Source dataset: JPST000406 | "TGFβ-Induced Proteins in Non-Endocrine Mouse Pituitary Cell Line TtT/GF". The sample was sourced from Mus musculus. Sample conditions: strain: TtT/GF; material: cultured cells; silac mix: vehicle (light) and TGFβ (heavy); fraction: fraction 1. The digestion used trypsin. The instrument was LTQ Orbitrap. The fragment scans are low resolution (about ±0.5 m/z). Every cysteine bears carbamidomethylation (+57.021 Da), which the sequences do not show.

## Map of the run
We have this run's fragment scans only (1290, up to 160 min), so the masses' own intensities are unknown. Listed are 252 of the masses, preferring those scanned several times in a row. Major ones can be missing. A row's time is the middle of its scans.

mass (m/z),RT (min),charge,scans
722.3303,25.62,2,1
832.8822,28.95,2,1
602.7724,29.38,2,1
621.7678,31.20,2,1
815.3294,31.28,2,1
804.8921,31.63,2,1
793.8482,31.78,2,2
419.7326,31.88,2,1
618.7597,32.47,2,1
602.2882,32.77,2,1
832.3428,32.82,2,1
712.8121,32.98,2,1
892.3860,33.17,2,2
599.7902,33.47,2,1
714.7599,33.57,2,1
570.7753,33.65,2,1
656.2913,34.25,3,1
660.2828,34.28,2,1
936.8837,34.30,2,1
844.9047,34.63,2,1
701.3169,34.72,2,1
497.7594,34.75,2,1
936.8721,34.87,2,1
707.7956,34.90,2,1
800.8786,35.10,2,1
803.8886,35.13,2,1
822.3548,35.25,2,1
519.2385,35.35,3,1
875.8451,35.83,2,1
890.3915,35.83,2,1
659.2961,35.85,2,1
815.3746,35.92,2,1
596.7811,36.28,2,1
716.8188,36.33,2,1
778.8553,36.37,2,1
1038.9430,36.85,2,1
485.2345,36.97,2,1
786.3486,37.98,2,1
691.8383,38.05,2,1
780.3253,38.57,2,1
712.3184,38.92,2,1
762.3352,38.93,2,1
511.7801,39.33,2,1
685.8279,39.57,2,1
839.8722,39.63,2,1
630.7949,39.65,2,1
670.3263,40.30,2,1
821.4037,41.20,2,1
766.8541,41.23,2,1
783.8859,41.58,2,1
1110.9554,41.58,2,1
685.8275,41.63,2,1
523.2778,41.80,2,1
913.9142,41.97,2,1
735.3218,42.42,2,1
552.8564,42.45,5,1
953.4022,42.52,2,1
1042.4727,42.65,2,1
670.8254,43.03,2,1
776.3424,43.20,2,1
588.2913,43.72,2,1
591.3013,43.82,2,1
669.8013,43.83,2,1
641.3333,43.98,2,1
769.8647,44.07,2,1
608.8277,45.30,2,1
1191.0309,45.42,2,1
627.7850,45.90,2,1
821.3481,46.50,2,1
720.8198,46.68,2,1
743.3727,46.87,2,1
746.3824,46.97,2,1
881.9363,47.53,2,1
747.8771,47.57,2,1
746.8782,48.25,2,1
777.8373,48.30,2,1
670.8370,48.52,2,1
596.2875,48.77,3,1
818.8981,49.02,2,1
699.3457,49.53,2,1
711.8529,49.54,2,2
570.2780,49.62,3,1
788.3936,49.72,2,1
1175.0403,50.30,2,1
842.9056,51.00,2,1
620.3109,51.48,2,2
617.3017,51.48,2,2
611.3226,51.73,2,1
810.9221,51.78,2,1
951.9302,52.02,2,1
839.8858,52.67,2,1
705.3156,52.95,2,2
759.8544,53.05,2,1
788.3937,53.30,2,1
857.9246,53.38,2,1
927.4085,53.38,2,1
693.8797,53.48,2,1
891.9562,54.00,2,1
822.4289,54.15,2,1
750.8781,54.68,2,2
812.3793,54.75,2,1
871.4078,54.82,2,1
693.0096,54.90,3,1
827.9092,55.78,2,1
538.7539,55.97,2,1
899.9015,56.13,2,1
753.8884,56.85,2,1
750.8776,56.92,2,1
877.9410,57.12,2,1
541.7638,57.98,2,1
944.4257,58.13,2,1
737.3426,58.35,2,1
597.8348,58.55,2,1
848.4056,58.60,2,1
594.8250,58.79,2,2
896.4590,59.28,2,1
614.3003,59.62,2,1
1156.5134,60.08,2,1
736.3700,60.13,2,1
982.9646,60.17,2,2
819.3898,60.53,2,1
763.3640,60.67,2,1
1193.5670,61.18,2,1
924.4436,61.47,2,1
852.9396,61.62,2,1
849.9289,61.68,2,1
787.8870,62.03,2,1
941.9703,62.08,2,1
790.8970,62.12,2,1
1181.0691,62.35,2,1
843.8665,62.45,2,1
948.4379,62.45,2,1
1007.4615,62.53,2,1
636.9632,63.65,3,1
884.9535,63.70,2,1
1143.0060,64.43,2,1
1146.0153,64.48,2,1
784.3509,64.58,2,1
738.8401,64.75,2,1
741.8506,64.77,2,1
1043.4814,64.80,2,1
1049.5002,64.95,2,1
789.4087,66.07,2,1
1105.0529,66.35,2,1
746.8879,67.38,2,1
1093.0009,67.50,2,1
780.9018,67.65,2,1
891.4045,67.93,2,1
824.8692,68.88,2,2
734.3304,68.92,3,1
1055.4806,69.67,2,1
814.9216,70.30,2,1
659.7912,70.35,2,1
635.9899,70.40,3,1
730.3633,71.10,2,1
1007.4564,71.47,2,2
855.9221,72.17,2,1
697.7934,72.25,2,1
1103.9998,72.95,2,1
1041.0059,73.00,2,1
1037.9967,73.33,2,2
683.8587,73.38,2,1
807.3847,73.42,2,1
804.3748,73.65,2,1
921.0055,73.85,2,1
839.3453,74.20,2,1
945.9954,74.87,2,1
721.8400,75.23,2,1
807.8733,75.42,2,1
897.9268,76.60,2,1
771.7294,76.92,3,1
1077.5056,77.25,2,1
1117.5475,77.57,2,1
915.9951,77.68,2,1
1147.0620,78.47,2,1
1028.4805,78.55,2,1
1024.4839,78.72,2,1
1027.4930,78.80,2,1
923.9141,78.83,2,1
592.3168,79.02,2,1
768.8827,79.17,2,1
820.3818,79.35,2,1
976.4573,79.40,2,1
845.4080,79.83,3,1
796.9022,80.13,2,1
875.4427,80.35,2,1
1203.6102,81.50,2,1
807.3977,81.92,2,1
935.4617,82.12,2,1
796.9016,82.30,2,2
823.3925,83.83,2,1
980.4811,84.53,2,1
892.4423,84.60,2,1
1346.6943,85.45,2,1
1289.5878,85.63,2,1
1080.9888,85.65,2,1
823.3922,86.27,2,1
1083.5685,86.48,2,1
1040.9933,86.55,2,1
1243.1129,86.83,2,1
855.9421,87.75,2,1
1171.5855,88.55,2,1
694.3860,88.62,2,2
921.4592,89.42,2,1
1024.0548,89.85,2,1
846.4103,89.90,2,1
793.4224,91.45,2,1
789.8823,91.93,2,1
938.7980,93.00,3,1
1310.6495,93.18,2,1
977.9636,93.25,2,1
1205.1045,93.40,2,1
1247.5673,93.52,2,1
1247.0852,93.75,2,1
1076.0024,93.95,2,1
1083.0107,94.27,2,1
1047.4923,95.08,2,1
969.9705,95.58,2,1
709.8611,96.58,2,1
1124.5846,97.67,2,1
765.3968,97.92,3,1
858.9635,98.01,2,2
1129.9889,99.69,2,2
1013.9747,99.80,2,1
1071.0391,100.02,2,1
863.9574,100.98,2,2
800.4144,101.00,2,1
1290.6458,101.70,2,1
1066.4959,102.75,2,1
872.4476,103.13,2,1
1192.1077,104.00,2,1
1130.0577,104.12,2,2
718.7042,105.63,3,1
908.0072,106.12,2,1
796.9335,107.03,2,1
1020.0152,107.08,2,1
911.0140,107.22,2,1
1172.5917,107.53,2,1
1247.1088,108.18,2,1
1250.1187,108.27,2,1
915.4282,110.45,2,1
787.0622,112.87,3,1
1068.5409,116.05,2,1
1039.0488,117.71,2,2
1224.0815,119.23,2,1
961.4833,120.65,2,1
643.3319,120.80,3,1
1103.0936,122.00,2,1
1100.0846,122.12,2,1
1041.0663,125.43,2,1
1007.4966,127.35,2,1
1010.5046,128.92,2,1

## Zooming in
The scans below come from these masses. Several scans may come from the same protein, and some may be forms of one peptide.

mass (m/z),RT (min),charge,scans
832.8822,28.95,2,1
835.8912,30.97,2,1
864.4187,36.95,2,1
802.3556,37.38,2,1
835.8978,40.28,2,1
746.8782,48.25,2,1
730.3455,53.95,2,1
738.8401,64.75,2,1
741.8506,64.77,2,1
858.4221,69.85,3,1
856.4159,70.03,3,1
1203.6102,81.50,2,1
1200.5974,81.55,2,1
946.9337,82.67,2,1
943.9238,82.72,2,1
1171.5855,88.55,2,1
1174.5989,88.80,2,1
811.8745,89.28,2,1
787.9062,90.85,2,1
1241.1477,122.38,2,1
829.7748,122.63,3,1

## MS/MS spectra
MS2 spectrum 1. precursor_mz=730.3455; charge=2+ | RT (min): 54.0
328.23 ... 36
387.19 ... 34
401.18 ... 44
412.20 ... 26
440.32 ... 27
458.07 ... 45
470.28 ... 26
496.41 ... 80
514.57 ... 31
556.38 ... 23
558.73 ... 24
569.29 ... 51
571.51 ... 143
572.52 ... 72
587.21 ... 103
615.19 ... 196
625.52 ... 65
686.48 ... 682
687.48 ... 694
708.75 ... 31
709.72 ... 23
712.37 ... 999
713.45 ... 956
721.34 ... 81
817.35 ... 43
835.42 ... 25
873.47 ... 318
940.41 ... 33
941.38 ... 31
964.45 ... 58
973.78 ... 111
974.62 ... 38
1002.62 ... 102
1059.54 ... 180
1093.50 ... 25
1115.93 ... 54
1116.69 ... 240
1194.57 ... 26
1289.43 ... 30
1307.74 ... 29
Annotation: [(496.41, "y4"), (625.52, "y5"), (873.47, "y7"), (1002.62, "y8"), (1059.54, "y9"), (1116.69, "y10"), (558.73, "y10²⁺"), (615.19, "y11²⁺"), (401.18, "b4"), (458.07, "b5"), (587.21, "b6"), (835.42, "b8"), (964.45, "b9"), (1093.50, "b10"), (1194.57, "b11"), (1307.74, "b12"), (440.32, "b5-H2O"), (569.29, "b6-H2O"), (817.35, "b8-H2O"), (721.34, "parent-H2O²⁺")]
Call: DDLGGEFTEETIK[+6.0201]
Confidence in the match: 99%

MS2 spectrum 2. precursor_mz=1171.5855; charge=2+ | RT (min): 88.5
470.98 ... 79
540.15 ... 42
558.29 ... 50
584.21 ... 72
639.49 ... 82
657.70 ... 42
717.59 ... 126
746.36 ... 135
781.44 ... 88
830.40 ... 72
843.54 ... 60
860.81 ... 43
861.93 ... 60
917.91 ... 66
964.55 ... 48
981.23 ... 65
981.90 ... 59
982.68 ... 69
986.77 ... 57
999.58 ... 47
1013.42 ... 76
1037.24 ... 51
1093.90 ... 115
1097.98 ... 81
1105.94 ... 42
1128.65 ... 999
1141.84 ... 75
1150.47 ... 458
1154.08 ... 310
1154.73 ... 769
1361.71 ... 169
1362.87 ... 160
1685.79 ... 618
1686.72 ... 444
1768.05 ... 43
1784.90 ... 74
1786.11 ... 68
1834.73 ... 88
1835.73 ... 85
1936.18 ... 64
Annotation: [(717.59, "y7"), (830.40, "y8"), (1361.71, "y12"), (1685.79, "y15"), (843.54, "y15²⁺"), (1784.90, "y16"), (558.29, "b5"), (1768.05, "y16-NH3"), (1097.98, "y20-H2O²⁺"), (540.15, "b5-H2O"), (639.49, "b6-H2O"), (964.55, "b9-NH3"), (1834.73, "b17-H2O"), (1362.87, "y12+i"), (1686.72, "y15+i"), (1835.73, "b17-H2O+i")]
Call: ETVVEVPQVTWEDIGGLEDVK
Confidence in the match: 90%

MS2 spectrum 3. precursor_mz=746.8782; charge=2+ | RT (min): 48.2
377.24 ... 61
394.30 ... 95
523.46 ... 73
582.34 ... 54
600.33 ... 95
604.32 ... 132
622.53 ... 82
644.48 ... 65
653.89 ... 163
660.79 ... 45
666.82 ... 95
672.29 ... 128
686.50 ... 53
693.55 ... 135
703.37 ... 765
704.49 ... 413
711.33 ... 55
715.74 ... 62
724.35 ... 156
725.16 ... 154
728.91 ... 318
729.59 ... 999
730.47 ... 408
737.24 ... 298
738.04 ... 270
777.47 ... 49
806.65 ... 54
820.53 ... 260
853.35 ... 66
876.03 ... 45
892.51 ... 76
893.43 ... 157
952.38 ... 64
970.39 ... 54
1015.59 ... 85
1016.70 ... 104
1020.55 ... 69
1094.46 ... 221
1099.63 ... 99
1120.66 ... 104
Annotation: [(394.30, "y4"), (622.53, "y6"), (693.55, "y7"), (806.65, "y8"), (893.43, "y9"), (1120.66, "y12"), (653.89, "y14²⁺"), (600.33, "b7"), (1099.63, "b12"), (377.24, "y4-NH3"), (604.32, "y6-H2O"), (582.34, "b7-H2O"), (853.35, "b10-H2O")]
Call: DAGEGGLSLAVEGPSK[+6.0201]
Confidence in the match: 99%

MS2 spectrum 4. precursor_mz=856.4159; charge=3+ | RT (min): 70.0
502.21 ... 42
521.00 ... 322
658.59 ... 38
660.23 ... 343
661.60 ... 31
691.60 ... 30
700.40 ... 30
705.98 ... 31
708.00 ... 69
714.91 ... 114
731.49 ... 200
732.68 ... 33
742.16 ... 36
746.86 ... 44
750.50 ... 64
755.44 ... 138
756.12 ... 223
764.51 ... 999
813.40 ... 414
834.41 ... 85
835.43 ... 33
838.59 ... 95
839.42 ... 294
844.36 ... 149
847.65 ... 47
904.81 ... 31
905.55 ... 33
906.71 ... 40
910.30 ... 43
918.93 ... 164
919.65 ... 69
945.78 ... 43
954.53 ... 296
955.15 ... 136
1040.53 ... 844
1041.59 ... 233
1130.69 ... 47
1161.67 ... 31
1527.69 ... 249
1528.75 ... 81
Annotation: [(660.23, "y6"), (844.36, "y8"), (1040.53, "y10"), (521.00, "y10²⁺"), (906.71, "y17²⁺"), (714.91, "b12²⁺"), (1527.69, "b13"), (764.51, "b13²⁺"), (918.93, "b16²⁺"), (954.53, "b17²⁺"), (1161.67, "b21²⁺"), (705.98, "b12-H2O²⁺"), (755.44, "b13-H2O²⁺"), (731.49, "y7 or y20³⁺"), (1041.59, "y10+i"), (1528.75, "b13+i")]
Call: FNDEHIPDSPYLVPVIAPSDDAR
Confidence in the match: 90%

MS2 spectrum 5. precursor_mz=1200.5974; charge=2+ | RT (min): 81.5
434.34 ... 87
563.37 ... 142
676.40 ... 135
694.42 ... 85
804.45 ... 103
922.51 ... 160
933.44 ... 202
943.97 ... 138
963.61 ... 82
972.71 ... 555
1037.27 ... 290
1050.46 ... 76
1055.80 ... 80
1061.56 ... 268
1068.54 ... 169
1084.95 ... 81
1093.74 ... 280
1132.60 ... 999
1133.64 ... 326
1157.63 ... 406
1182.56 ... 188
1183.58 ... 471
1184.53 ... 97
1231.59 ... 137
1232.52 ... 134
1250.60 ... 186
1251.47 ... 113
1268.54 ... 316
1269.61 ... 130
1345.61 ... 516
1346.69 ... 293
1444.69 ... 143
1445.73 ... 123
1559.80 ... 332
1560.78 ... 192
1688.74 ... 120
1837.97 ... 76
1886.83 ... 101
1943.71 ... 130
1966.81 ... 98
Annotation: [(434.34, "y4"), (563.37, "y5"), (676.40, "y6"), (804.45, "y7"), (933.44, "y8"), (1061.56, "y9"), (1132.60, "y10"), (1231.59, "y11"), (1345.61, "y12"), (1444.69, "y13"), (1559.80, "y14"), (1688.74, "y15"), (1886.83, "y17"), (943.97, "y17²⁺"), (972.71, "y18²⁺"), (1037.27, "y19²⁺"), (1093.74, "y20²⁺"), (1268.54, "b12"), (1837.97, "b17"), (1966.81, "b18"), (963.61, "y18-H2O²⁺"), (694.42, "b7-H2O"), (1250.60, "b12-H2O"), (1133.64, "y10+i"), (1232.52, "y11+i"), (1251.47, "b12-H2O+i"), (1269.61, "b12+i"), (1346.69, "y12+i"), (1445.73, "y13+i"), (1560.78, "y14+i")]
Call: ITLEGPTEDVNVAQEQIEGMVK
Confidence in the match: 99%

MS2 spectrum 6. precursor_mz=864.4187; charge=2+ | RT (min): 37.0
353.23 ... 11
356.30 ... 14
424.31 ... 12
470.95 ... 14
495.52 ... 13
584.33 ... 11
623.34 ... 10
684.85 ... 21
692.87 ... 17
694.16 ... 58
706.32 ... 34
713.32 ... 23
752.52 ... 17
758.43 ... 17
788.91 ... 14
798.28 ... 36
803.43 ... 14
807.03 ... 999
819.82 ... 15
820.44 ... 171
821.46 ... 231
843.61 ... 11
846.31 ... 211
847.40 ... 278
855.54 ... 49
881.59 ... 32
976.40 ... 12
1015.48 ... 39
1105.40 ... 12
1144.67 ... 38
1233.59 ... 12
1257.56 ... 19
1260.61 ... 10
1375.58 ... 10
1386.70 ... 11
Annotation: [(353.23, "y3"), (881.59, "y8"), (1015.48, "y9"), (1144.67, "y10"), (694.16, "y12²⁺"), (807.03, "y14²⁺"), (713.32, "b6"), (847.40, "b7"), (1233.59, "b10"), (684.85, "y12-H2O²⁺"), (855.54, "parent-H2O²⁺")]
Call: DPEEIEK[+6.0201]EEQAAAEK[+6.0201]
Confidence in the match: 99%

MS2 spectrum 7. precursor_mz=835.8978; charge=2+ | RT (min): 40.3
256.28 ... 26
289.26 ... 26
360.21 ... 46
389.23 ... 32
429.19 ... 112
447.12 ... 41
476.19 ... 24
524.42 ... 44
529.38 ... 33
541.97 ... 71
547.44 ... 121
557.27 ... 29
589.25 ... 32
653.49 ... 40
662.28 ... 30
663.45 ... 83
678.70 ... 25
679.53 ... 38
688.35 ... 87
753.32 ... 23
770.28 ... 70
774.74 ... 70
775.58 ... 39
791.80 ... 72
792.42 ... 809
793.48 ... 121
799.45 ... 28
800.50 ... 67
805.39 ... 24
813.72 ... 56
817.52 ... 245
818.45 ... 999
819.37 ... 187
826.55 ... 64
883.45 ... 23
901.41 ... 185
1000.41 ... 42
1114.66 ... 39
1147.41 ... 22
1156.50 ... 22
Annotation: [(524.42, "y4"), (800.50, "y6"), (901.41, "y7"), (1114.66, "y9"), (557.27, "b6"), (770.28, "b8"), (883.45, "y7-H2O"), (753.32, "b8-NH3"), (529.38, "a6")]
Call: AAAEDVNVTFEDQQK[+6.0201]
Confidence in the match: 90%

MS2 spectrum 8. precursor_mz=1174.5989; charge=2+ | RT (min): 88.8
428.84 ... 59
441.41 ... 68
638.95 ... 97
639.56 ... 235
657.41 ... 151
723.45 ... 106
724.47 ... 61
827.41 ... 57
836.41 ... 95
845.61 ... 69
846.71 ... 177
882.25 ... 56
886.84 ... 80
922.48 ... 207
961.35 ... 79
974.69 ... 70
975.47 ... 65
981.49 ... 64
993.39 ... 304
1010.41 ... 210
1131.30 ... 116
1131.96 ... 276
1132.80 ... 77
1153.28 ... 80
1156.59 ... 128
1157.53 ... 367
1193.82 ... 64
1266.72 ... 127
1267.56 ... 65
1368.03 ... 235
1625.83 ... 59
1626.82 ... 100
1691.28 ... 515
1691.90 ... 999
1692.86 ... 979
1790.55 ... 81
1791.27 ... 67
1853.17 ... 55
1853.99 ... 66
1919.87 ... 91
Against scan 2, the neutral mass is about 6.03 Da heavier. Shifted by that mass, divided by the ion's charge: that scan's y7 to 723.45, y8 to 836.41, y15 to 1691.90, y15²⁺ to 846.71.
Annotation: [(723.45, "y7"), (836.41, "y8"), (1266.72, "y11"), (1691.90, "y15"), (846.71, "y15²⁺"), (1919.87, "y17"), (1010.41, "y18²⁺"), (657.41, "b6"), (882.25, "b8"), (981.49, "b9"), (1625.83, "b14"), (1853.17, "b17"), (639.56, "b6-H2O"), (724.47, "y7+i"), (1267.56, "y11+i"), (1692.86, "y15+i"), (1853.99, "b17+i")]
Call: ETVVEVPQVTWEDIGGLEDVK[+6.0201]
Confidence in the match: 99%

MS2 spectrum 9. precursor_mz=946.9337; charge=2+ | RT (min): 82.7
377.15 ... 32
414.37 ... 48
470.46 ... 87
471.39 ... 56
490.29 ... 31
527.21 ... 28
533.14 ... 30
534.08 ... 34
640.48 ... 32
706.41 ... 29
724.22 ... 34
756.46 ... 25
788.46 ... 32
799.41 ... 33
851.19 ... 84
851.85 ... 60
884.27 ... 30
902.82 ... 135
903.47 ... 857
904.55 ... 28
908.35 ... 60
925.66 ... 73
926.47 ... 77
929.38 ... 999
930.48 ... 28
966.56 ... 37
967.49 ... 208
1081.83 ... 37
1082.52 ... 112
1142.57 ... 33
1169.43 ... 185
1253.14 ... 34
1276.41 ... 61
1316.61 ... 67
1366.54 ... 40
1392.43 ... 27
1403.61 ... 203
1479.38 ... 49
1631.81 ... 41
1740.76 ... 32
Annotation: [(414.37, "y3"), (527.21, "y4"), (640.48, "y5"), (967.49, "y8"), (1082.52, "y9"), (1169.43, "y10"), (1316.61, "y11"), (1403.61, "y12"), (1631.81, "y14"), (377.15, "b3"), (490.29, "b4"), (724.22, "b6"), (926.47, "b8"), (1366.54, "b12"), (1740.76, "b15"), (706.41, "b6-H2O"), (908.35, "b8-H2O")]
Call: TCDISFSDPDDLLNFK[+6.0201]
Confidence in the match: 99%

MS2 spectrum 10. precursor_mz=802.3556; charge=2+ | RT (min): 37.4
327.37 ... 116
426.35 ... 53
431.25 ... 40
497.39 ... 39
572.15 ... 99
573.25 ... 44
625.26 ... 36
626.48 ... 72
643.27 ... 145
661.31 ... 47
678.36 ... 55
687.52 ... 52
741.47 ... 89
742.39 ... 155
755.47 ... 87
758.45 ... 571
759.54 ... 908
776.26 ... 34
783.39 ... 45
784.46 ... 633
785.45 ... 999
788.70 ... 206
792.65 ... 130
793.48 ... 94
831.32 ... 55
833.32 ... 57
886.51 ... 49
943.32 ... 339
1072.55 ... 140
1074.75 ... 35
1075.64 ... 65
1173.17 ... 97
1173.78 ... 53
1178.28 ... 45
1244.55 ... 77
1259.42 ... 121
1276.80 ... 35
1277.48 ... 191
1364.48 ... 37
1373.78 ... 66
Annotation: [(327.37, "y3"), (426.35, "y4"), (497.39, "y5"), (626.48, "y6"), (755.47, "y7"), (886.51, "y8"), (943.32, "y9"), (1072.55, "y10"), (1173.78, "y11"), (1244.55, "y12"), (1373.78, "y13"), (687.52, "y13²⁺"), (431.25, "b4"), (661.31, "b6"), (1277.48, "b12"), (1364.48, "b13"), (678.36, "y13-H2O²⁺"), (643.27, "b6-H2O"), (831.32, "b8-H2O"), (1259.42, "b12-H2O")]
Call: TEEATEGMEEAVSSK[+6.0201]
Confidence in the match: 99%

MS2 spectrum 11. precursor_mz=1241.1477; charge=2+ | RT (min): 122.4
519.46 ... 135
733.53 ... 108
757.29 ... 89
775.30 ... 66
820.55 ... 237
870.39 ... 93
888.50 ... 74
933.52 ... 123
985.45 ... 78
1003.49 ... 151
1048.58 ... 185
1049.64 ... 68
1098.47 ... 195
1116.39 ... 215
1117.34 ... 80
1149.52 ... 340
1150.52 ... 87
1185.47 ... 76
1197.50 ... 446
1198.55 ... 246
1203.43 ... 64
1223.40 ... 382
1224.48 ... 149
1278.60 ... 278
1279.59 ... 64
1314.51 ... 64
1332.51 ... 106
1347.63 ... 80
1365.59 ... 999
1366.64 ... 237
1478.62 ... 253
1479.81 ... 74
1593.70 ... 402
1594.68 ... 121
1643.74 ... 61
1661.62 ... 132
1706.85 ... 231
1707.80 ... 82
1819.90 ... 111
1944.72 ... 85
Annotation: [(519.46, "y5"), (733.53, "y7"), (820.55, "y8"), (933.52, "y9"), (1048.58, "y10"), (1149.52, "y11"), (1278.60, "y12"), (1365.59, "y13"), (1478.62, "y14"), (1593.70, "y15"), (1706.85, "y16"), (1819.90, "y17"), (775.30, "b8"), (888.50, "b9"), (1003.49, "b10"), (1116.39, "b11"), (1203.43, "b12"), (1332.51, "b13"), (1661.62, "b16"), (1347.63, "y13-H2O"), (757.29, "b8-H2O"), (870.39, "b9-H2O"), (985.45, "b10-H2O"), (1098.47, "b11-H2O"), (1185.47, "b12-H2O"), (1314.51, "b13-H2O"), (1643.74, "b16-H2O"), (1944.72, "b19-H2O"), (1049.64, "y10+i"), (1117.34, "b11+i"), (1150.52, "y11+i"), (1279.59, "y12+i"), (1366.64, "y13+i"), (1479.81, "y14+i"), (1594.68, "y15+i"), (1707.80, "y16+i")]
Call: LGSAADFLLDISETDLSTLTASIK
Confidence in the match: 99%

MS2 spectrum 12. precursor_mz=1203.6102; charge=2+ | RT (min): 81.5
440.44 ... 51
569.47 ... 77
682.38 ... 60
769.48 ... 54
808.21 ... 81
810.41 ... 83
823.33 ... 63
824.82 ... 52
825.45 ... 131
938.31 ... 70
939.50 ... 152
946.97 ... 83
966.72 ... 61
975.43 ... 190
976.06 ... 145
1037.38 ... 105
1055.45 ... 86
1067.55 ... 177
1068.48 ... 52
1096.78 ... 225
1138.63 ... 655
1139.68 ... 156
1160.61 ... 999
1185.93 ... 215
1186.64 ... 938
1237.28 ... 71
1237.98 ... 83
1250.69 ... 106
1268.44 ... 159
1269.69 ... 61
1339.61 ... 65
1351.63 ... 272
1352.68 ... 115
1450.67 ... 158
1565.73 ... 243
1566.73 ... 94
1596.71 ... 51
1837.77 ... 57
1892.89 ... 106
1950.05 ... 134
Relative to scan 5, this peptide measures about 6.03 Da heavier. Recurring here: that scan's b17. Shifted by that mass: scan 5's y6 to 682.38, y7 to 810.41, y8 to 939.50, y9 to 1067.55, y10 to 1138.63.
Annotation: [(682.38, "y6"), (810.41, "y7"), (939.50, "y8"), (1067.55, "y9"), (1138.63, "y10"), (1351.63, "y12"), (1565.73, "y14"), (1892.89, "y17"), (946.97, "y17²⁺"), (1950.05, "y18"), (975.43, "y18²⁺"), (1096.78, "y20²⁺"), (1055.45, "b10"), (1339.61, "b13"), (1596.71, "b15"), (1837.77, "b17"), (823.33, "b8-H2O"), (938.31, "b9-H2O"), (1037.38, "b10-H2O"), (1250.69, "b12-H2O"), (1450.67, "y13 or b14-NH3"), (1068.48, "y9+i"), (1139.68, "y10+i"), (1352.68, "y12+i"), (1566.73, "y14+i")]
Call: ITLEGPTEDVNVAQEQIEGMVK[+6.0201]
Confidence in the match: 99%

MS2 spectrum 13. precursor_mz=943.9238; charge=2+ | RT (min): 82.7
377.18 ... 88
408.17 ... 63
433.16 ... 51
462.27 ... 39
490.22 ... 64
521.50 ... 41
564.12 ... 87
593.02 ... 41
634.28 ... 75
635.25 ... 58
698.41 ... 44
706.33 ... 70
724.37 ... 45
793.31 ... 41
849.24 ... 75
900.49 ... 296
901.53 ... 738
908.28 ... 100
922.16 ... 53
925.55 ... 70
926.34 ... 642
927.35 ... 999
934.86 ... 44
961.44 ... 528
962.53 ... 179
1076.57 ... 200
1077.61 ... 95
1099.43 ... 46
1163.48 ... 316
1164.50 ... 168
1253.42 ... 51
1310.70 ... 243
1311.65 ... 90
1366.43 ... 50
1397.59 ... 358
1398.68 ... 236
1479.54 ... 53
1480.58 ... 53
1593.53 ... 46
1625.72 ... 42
Relative to scan 9, this peptide measures about 6.02 Da lighter. Shared peaks include scan 9's b3, b4, b6, b8 and b12. Shifted by that mass: that scan's y3 to 408.17, y4 to 521.50, y5 to 634.28, y8 to 961.44, y9 to 1076.57.
Annotation: [(408.17, "y3"), (521.50, "y4"), (634.28, "y5"), (961.44, "y8"), (1076.57, "y9"), (1163.48, "y10"), (1310.70, "y11"), (1397.59, "y12"), (1625.72, "y14"), (377.18, "b3"), (490.22, "b4"), (724.37, "b6"), (926.34, "b8"), (1253.42, "b11"), (1366.43, "b12"), (1479.54, "b13"), (1593.53, "b14"), (706.33, "b6-H2O"), (793.31, "b7-H2O"), (908.28, "b8-H2O"), (462.27, "a4"), (934.86, "parent-H2O²⁺"), (962.53, "y8+i"), (1077.61, "y9+i"), (1164.50, "y10+i"), (1311.65, "y11+i"), (1398.68, "y12+i"), (1480.58, "b13+i")]
Call: TCDISFSDPDDLLNFK
Confidence in the match: 99%

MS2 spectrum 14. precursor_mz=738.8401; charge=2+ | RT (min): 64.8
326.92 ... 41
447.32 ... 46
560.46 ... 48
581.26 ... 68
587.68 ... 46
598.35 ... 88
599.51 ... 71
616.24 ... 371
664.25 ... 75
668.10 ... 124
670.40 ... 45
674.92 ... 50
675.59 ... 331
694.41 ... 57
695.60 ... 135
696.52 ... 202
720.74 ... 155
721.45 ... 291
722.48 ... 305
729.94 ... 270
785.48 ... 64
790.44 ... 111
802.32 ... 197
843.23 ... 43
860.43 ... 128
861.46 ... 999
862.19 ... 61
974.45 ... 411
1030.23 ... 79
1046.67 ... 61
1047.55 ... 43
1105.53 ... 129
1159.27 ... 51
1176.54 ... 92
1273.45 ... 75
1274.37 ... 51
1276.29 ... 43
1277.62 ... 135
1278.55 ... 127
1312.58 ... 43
Annotation: [(447.32, "y4"), (560.46, "y5"), (861.46, "y7"), (974.45, "y8"), (1105.53, "y9"), (1176.54, "y10"), (616.24, "b6"), (802.32, "b7"), (1273.45, "b11"), (843.23, "y7-H2O"), (598.35, "b6-H2O"), (1312.58, "b12-H2O"), (729.94, "parent-H2O²⁺"), (1274.37, "b11+i")]
Call: DGQAMLWDLNEGK
Confidence in the match: 99%

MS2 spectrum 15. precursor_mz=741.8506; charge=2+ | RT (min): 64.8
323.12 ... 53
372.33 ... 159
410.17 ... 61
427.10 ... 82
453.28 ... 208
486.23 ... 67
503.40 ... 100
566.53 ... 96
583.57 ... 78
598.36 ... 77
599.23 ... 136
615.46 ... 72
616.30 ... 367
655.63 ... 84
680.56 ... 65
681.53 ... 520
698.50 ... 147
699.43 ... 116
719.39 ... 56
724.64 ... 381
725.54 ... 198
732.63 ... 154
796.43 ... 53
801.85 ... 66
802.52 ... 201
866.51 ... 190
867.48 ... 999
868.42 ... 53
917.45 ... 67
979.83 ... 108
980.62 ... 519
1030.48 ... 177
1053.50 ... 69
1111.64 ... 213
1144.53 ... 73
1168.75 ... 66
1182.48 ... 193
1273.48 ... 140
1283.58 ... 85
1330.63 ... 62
Compared with scan 14, this peptide measures about 6.02 Da heavier. Recurring here: scan 14's b6, b7 and b11. Moved by the same mass: scan 14's y4 to 453.28, y5 to 566.53, y7 to 867.48, y8 to 980.62, y9 to 1111.64.
Annotation: [(453.28, "y4"), (566.53, "y5"), (681.53, "y6"), (867.48, "y7"), (980.62, "y8"), (1111.64, "y9"), (1182.48, "y10"), (372.33, "b4"), (503.40, "b5"), (616.30, "b6"), (802.52, "b7"), (917.45, "b8"), (1030.48, "b9"), (1144.53, "b10"), (1273.48, "b11"), (1330.63, "b12"), (486.23, "b5-NH3"), (598.36, "b6-H2O"), (599.23, "b6-NH3"), (868.42, "y7+i")]
Call: DGQAMLWDLNEGK[+6.0201]
Confidence in the match: 99%

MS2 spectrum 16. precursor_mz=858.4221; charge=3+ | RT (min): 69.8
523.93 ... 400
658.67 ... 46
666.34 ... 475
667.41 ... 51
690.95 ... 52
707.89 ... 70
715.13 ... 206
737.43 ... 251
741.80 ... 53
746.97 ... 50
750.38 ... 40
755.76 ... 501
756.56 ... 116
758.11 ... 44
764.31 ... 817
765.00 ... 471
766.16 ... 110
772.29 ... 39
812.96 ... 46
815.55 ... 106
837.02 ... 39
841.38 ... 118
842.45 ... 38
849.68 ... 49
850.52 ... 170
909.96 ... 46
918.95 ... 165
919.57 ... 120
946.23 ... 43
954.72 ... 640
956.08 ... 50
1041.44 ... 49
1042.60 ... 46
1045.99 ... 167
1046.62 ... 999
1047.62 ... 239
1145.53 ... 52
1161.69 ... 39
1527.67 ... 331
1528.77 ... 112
Relative to scan 4, this peptide measures about 6.02 Da heavier. Recurring here: that scan's b12²⁺, b13, b13²⁺, b16²⁺, b17²⁺ and b21²⁺. Moved by the same mass, divided by the ion's charge: that scan's y6 to 666.34, y8 to 850.52, y10 to 1046.62, y10²⁺ to 523.93.
Annotation: [(666.34, "y6"), (737.43, "y7"), (850.52, "y8"), (1046.62, "y10"), (523.93, "y10²⁺"), (1145.53, "y11"), (715.13, "b12²⁺"), (1527.67, "b13"), (764.31, "b13²⁺"), (812.96, "b14²⁺"), (918.95, "b16²⁺"), (954.72, "b17²⁺"), (1161.69, "b21²⁺"), (755.76, "b13-H2O²⁺ or b13-NH3²⁺"), (667.41, "y6+i"), (1047.62, "y10+i"), (1528.77, "b13+i")]
Call: FNDEHIPDSPYLVPVIAPSDDAR[+6.0201]
Confidence in the match: 90%

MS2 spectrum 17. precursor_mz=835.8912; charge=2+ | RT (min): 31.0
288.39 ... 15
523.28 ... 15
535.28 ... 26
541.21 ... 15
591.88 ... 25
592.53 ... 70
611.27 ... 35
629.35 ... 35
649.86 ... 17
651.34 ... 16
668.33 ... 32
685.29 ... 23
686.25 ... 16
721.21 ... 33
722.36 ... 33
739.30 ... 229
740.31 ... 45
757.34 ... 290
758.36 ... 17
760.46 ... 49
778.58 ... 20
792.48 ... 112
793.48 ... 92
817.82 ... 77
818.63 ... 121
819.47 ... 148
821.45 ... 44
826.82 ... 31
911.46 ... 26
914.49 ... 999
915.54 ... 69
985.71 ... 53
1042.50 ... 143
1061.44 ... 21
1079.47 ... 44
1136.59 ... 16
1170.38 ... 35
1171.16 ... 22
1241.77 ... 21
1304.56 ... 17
Annotation: [(535.28, "y5"), (592.53, "y6"), (760.46, "y8"), (914.49, "y10"), (985.71, "y11"), (1042.50, "y12"), (1241.77, "y14"), (685.29, "y16²⁺"), (629.35, "b7"), (757.34, "b9"), (911.46, "b11"), (1079.47, "b13"), (1136.59, "b14"), (1304.56, "b16"), (611.27, "b7-H2O"), (668.33, "b8-H2O"), (739.30, "b9-H2O"), (1061.44, "b13-H2O"), (758.36, "b9+i"), (915.54, "y10+i")]
Call: DGEAGAQGAPGPAGPAGER[+6.0201]
Confidence in the match: 99%

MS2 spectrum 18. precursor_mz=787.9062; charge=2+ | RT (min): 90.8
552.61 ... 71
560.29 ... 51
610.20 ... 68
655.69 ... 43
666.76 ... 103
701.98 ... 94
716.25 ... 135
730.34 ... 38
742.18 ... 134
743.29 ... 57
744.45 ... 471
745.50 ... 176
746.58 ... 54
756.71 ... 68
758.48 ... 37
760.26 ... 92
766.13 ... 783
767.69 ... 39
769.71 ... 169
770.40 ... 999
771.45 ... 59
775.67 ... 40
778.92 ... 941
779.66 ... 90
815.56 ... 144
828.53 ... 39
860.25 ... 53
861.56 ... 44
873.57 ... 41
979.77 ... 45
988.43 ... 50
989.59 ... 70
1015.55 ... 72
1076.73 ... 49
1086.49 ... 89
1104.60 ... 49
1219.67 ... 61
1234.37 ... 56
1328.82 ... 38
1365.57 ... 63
Annotation: [(815.56, "y7"), (1015.55, "y9"), (1086.49, "y10"), (730.34, "y13²⁺"), (560.29, "b5"), (760.26, "b7"), (988.43, "b9"), (1365.57, "b12"), (742.18, "b7-H2O"), (778.92, "parent-H2O²⁺"), (779.66, "parent-NH3²⁺")]
Call: DMLEASILDTYLGK[+6.0201]
Confidence in the match: 99%

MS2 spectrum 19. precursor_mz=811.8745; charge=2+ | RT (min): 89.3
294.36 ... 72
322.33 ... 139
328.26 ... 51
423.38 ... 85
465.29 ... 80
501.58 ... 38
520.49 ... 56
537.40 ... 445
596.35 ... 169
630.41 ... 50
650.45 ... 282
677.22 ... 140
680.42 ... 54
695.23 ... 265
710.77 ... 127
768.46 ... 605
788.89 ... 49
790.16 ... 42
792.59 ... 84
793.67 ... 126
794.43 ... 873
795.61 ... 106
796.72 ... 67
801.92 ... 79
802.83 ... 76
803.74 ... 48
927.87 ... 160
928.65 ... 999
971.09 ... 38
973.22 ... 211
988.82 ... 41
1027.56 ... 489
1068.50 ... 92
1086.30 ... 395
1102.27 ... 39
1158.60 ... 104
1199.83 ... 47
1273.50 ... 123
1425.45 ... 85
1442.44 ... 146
Annotation: [(294.36, "y2"), (423.38, "y3"), (537.40, "y4"), (650.45, "y5"), (928.65, "y7"), (1027.56, "y8"), (1158.60, "y9"), (1273.50, "y10"), (710.77, "y11²⁺"), (768.46, "y12²⁺"), (465.29, "b4"), (596.35, "b5"), (695.23, "b6"), (973.22, "b8"), (1086.30, "b9"), (1442.44, "b12"), (520.49, "y4-NH3"), (677.22, "b6-H2O"), (1068.50, "b9-H2O"), (1425.45, "b12-NH3"), (322.33, "a3")]
Call: SDFDMVDYLNELR[+6.0201]
Confidence in the match: 99%

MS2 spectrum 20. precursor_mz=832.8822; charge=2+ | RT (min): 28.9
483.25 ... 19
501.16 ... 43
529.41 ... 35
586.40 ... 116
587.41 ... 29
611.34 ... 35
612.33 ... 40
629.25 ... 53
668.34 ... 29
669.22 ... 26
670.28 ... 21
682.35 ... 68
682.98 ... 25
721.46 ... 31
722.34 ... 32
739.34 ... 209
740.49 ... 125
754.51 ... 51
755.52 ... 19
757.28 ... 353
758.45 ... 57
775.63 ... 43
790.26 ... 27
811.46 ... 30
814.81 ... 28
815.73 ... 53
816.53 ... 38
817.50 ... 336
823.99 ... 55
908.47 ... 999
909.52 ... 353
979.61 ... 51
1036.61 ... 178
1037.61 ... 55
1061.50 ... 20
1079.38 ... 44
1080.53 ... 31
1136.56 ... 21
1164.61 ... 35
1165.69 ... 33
Compared with scan 17, this peptide measures about 6.02 Da lighter. The peaks in common include scan 17's b7, b9, b13 and b14. Moved by the same mass: that scan's y5 to 529.41, y6 to 586.40, y8 to 754.51, y10 to 908.47, y11 to 979.61.
Annotation: [(529.41, "y5"), (586.40, "y6"), (754.51, "y8"), (811.46, "y9"), (908.47, "y10"), (979.61, "y11"), (1036.61, "y12"), (1164.61, "y13"), (682.35, "y16²⁺"), (501.16, "b6"), (629.25, "b7"), (757.28, "b9"), (1079.38, "b13"), (1136.56, "b14"), (483.25, "b6-H2O"), (611.34, "b7-H2O"), (612.33, "b7-NH3"), (668.34, "b8-H2O"), (739.34, "b9-H2O"), (1061.50, "b13-H2O"), (823.99, "parent-H2O²⁺"), (587.41, "y6+i"), (740.49, "b9-H2O+i"), (755.52, "y8+i"), (758.45, "b9+i"), (909.52, "y10+i"), (1037.61, "y12+i"), (1080.53, "b13+i")]
Call: DGEAGAQGAPGPAGPAGER
Confidence in the match: 99%

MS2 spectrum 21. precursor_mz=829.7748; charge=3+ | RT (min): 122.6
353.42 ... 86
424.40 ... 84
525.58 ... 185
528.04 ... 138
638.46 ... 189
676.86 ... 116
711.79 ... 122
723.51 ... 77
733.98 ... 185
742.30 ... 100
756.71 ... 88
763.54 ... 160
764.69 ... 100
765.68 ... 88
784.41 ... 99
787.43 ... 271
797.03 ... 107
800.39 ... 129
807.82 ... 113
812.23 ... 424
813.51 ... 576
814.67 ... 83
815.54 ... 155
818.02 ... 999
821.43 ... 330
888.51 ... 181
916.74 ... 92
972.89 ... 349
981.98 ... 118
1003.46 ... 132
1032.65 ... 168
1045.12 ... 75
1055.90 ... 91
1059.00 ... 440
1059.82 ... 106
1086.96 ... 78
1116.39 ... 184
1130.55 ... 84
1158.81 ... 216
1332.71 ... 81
Against scan 11, the neutral mass is about 6.02 Da heavier. Shared peaks include that scan's b9, b10 and b13. Moved by the same mass: that scan's y5 to 525.58.
Annotation: [(353.42, "y3"), (424.40, "y4"), (525.58, "y5"), (638.46, "y6"), (528.04, "y10²⁺"), (800.39, "y15²⁺"), (888.51, "b9"), (1003.46, "b10"), (1332.71, "b13"), (981.98, "b19²⁺"), (1032.65, "b20²⁺"), (733.98, "y14-H2O²⁺"), (916.74, "b18-H2O²⁺"), (972.89, "b19-H2O²⁺"), (1059.00, "b21-H2O²⁺")]
Call: LGSAADFLLDISETDLSTLTASIK[+6.0201]
Confidence in the match: 90%

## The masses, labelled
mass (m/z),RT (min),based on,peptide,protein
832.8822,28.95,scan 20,DGEAGAQGAPGPAGPAGER,Col1a1
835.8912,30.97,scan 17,DGEAGAQGAPGPAGPAGER[+6.0201],Col1a1
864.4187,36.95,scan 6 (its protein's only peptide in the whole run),DPEEIEK[+6.0201]EEQAAAEK[+6.0201],Rpsa (rests on one peptide)
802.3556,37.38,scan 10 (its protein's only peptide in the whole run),TEEATEGMEEAVSSK[+6.0201],Ddx21 (rests on one peptide)
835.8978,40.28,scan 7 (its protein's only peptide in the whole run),AAAEDVNVTFEDQQK[+6.0201],Pfdn4 (rests on one peptide)
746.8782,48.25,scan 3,DAGEGGLSLAVEGPSK[+6.0201],Flnc
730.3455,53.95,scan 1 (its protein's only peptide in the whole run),DDLGGEFTEETIK[+6.0201],Col5a1 (rests on one peptide)
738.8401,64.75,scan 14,DGQAMLWDLNEGK,Rack1
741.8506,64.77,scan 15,DGQAMLWDLNEGK[+6.0201],Rack1
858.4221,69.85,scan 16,FNDEHIPDSPYLVPVIAPSDDAR[+6.0201],Flnb
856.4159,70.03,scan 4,FNDEHIPDSPYLVPVIAPSDDAR,Flnb
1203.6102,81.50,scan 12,ITLEGPTEDVNVAQEQIEGMVK[+6.0201],Hdlbp
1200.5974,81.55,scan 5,ITLEGPTEDVNVAQEQIEGMVK,Hdlbp
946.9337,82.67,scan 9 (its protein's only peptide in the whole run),TCDISFSDPDDLLNFK[+6.0201],Ube2m (rests on one peptide)
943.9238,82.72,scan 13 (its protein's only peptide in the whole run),TCDISFSDPDDLLNFK,Ube2m (rests on one peptide)
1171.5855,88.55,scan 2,ETVVEVPQVTWEDIGGLEDVK,Vcp
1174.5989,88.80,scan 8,ETVVEVPQVTWEDIGGLEDVK[+6.0201],Vcp
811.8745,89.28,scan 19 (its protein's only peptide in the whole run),SDFDMVDYLNELR[+6.0201],Kpnb1 (rests on one peptide)
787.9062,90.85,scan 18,DMLEASILDTYLGK[+6.0201],Cct8
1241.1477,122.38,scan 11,LGSAADFLLDISETDLSTLTASIK,Flnb
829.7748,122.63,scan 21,LGSAADFLLDISETDLSTLTASIK[+6.0201],Flnb

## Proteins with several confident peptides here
- Scans 4, 11, 16 and 21: 2 peptides of Filamin-B (Flnb, Q80X90). These scans cover residues 1920-1943 and 2266-2288 of its 2602 residues.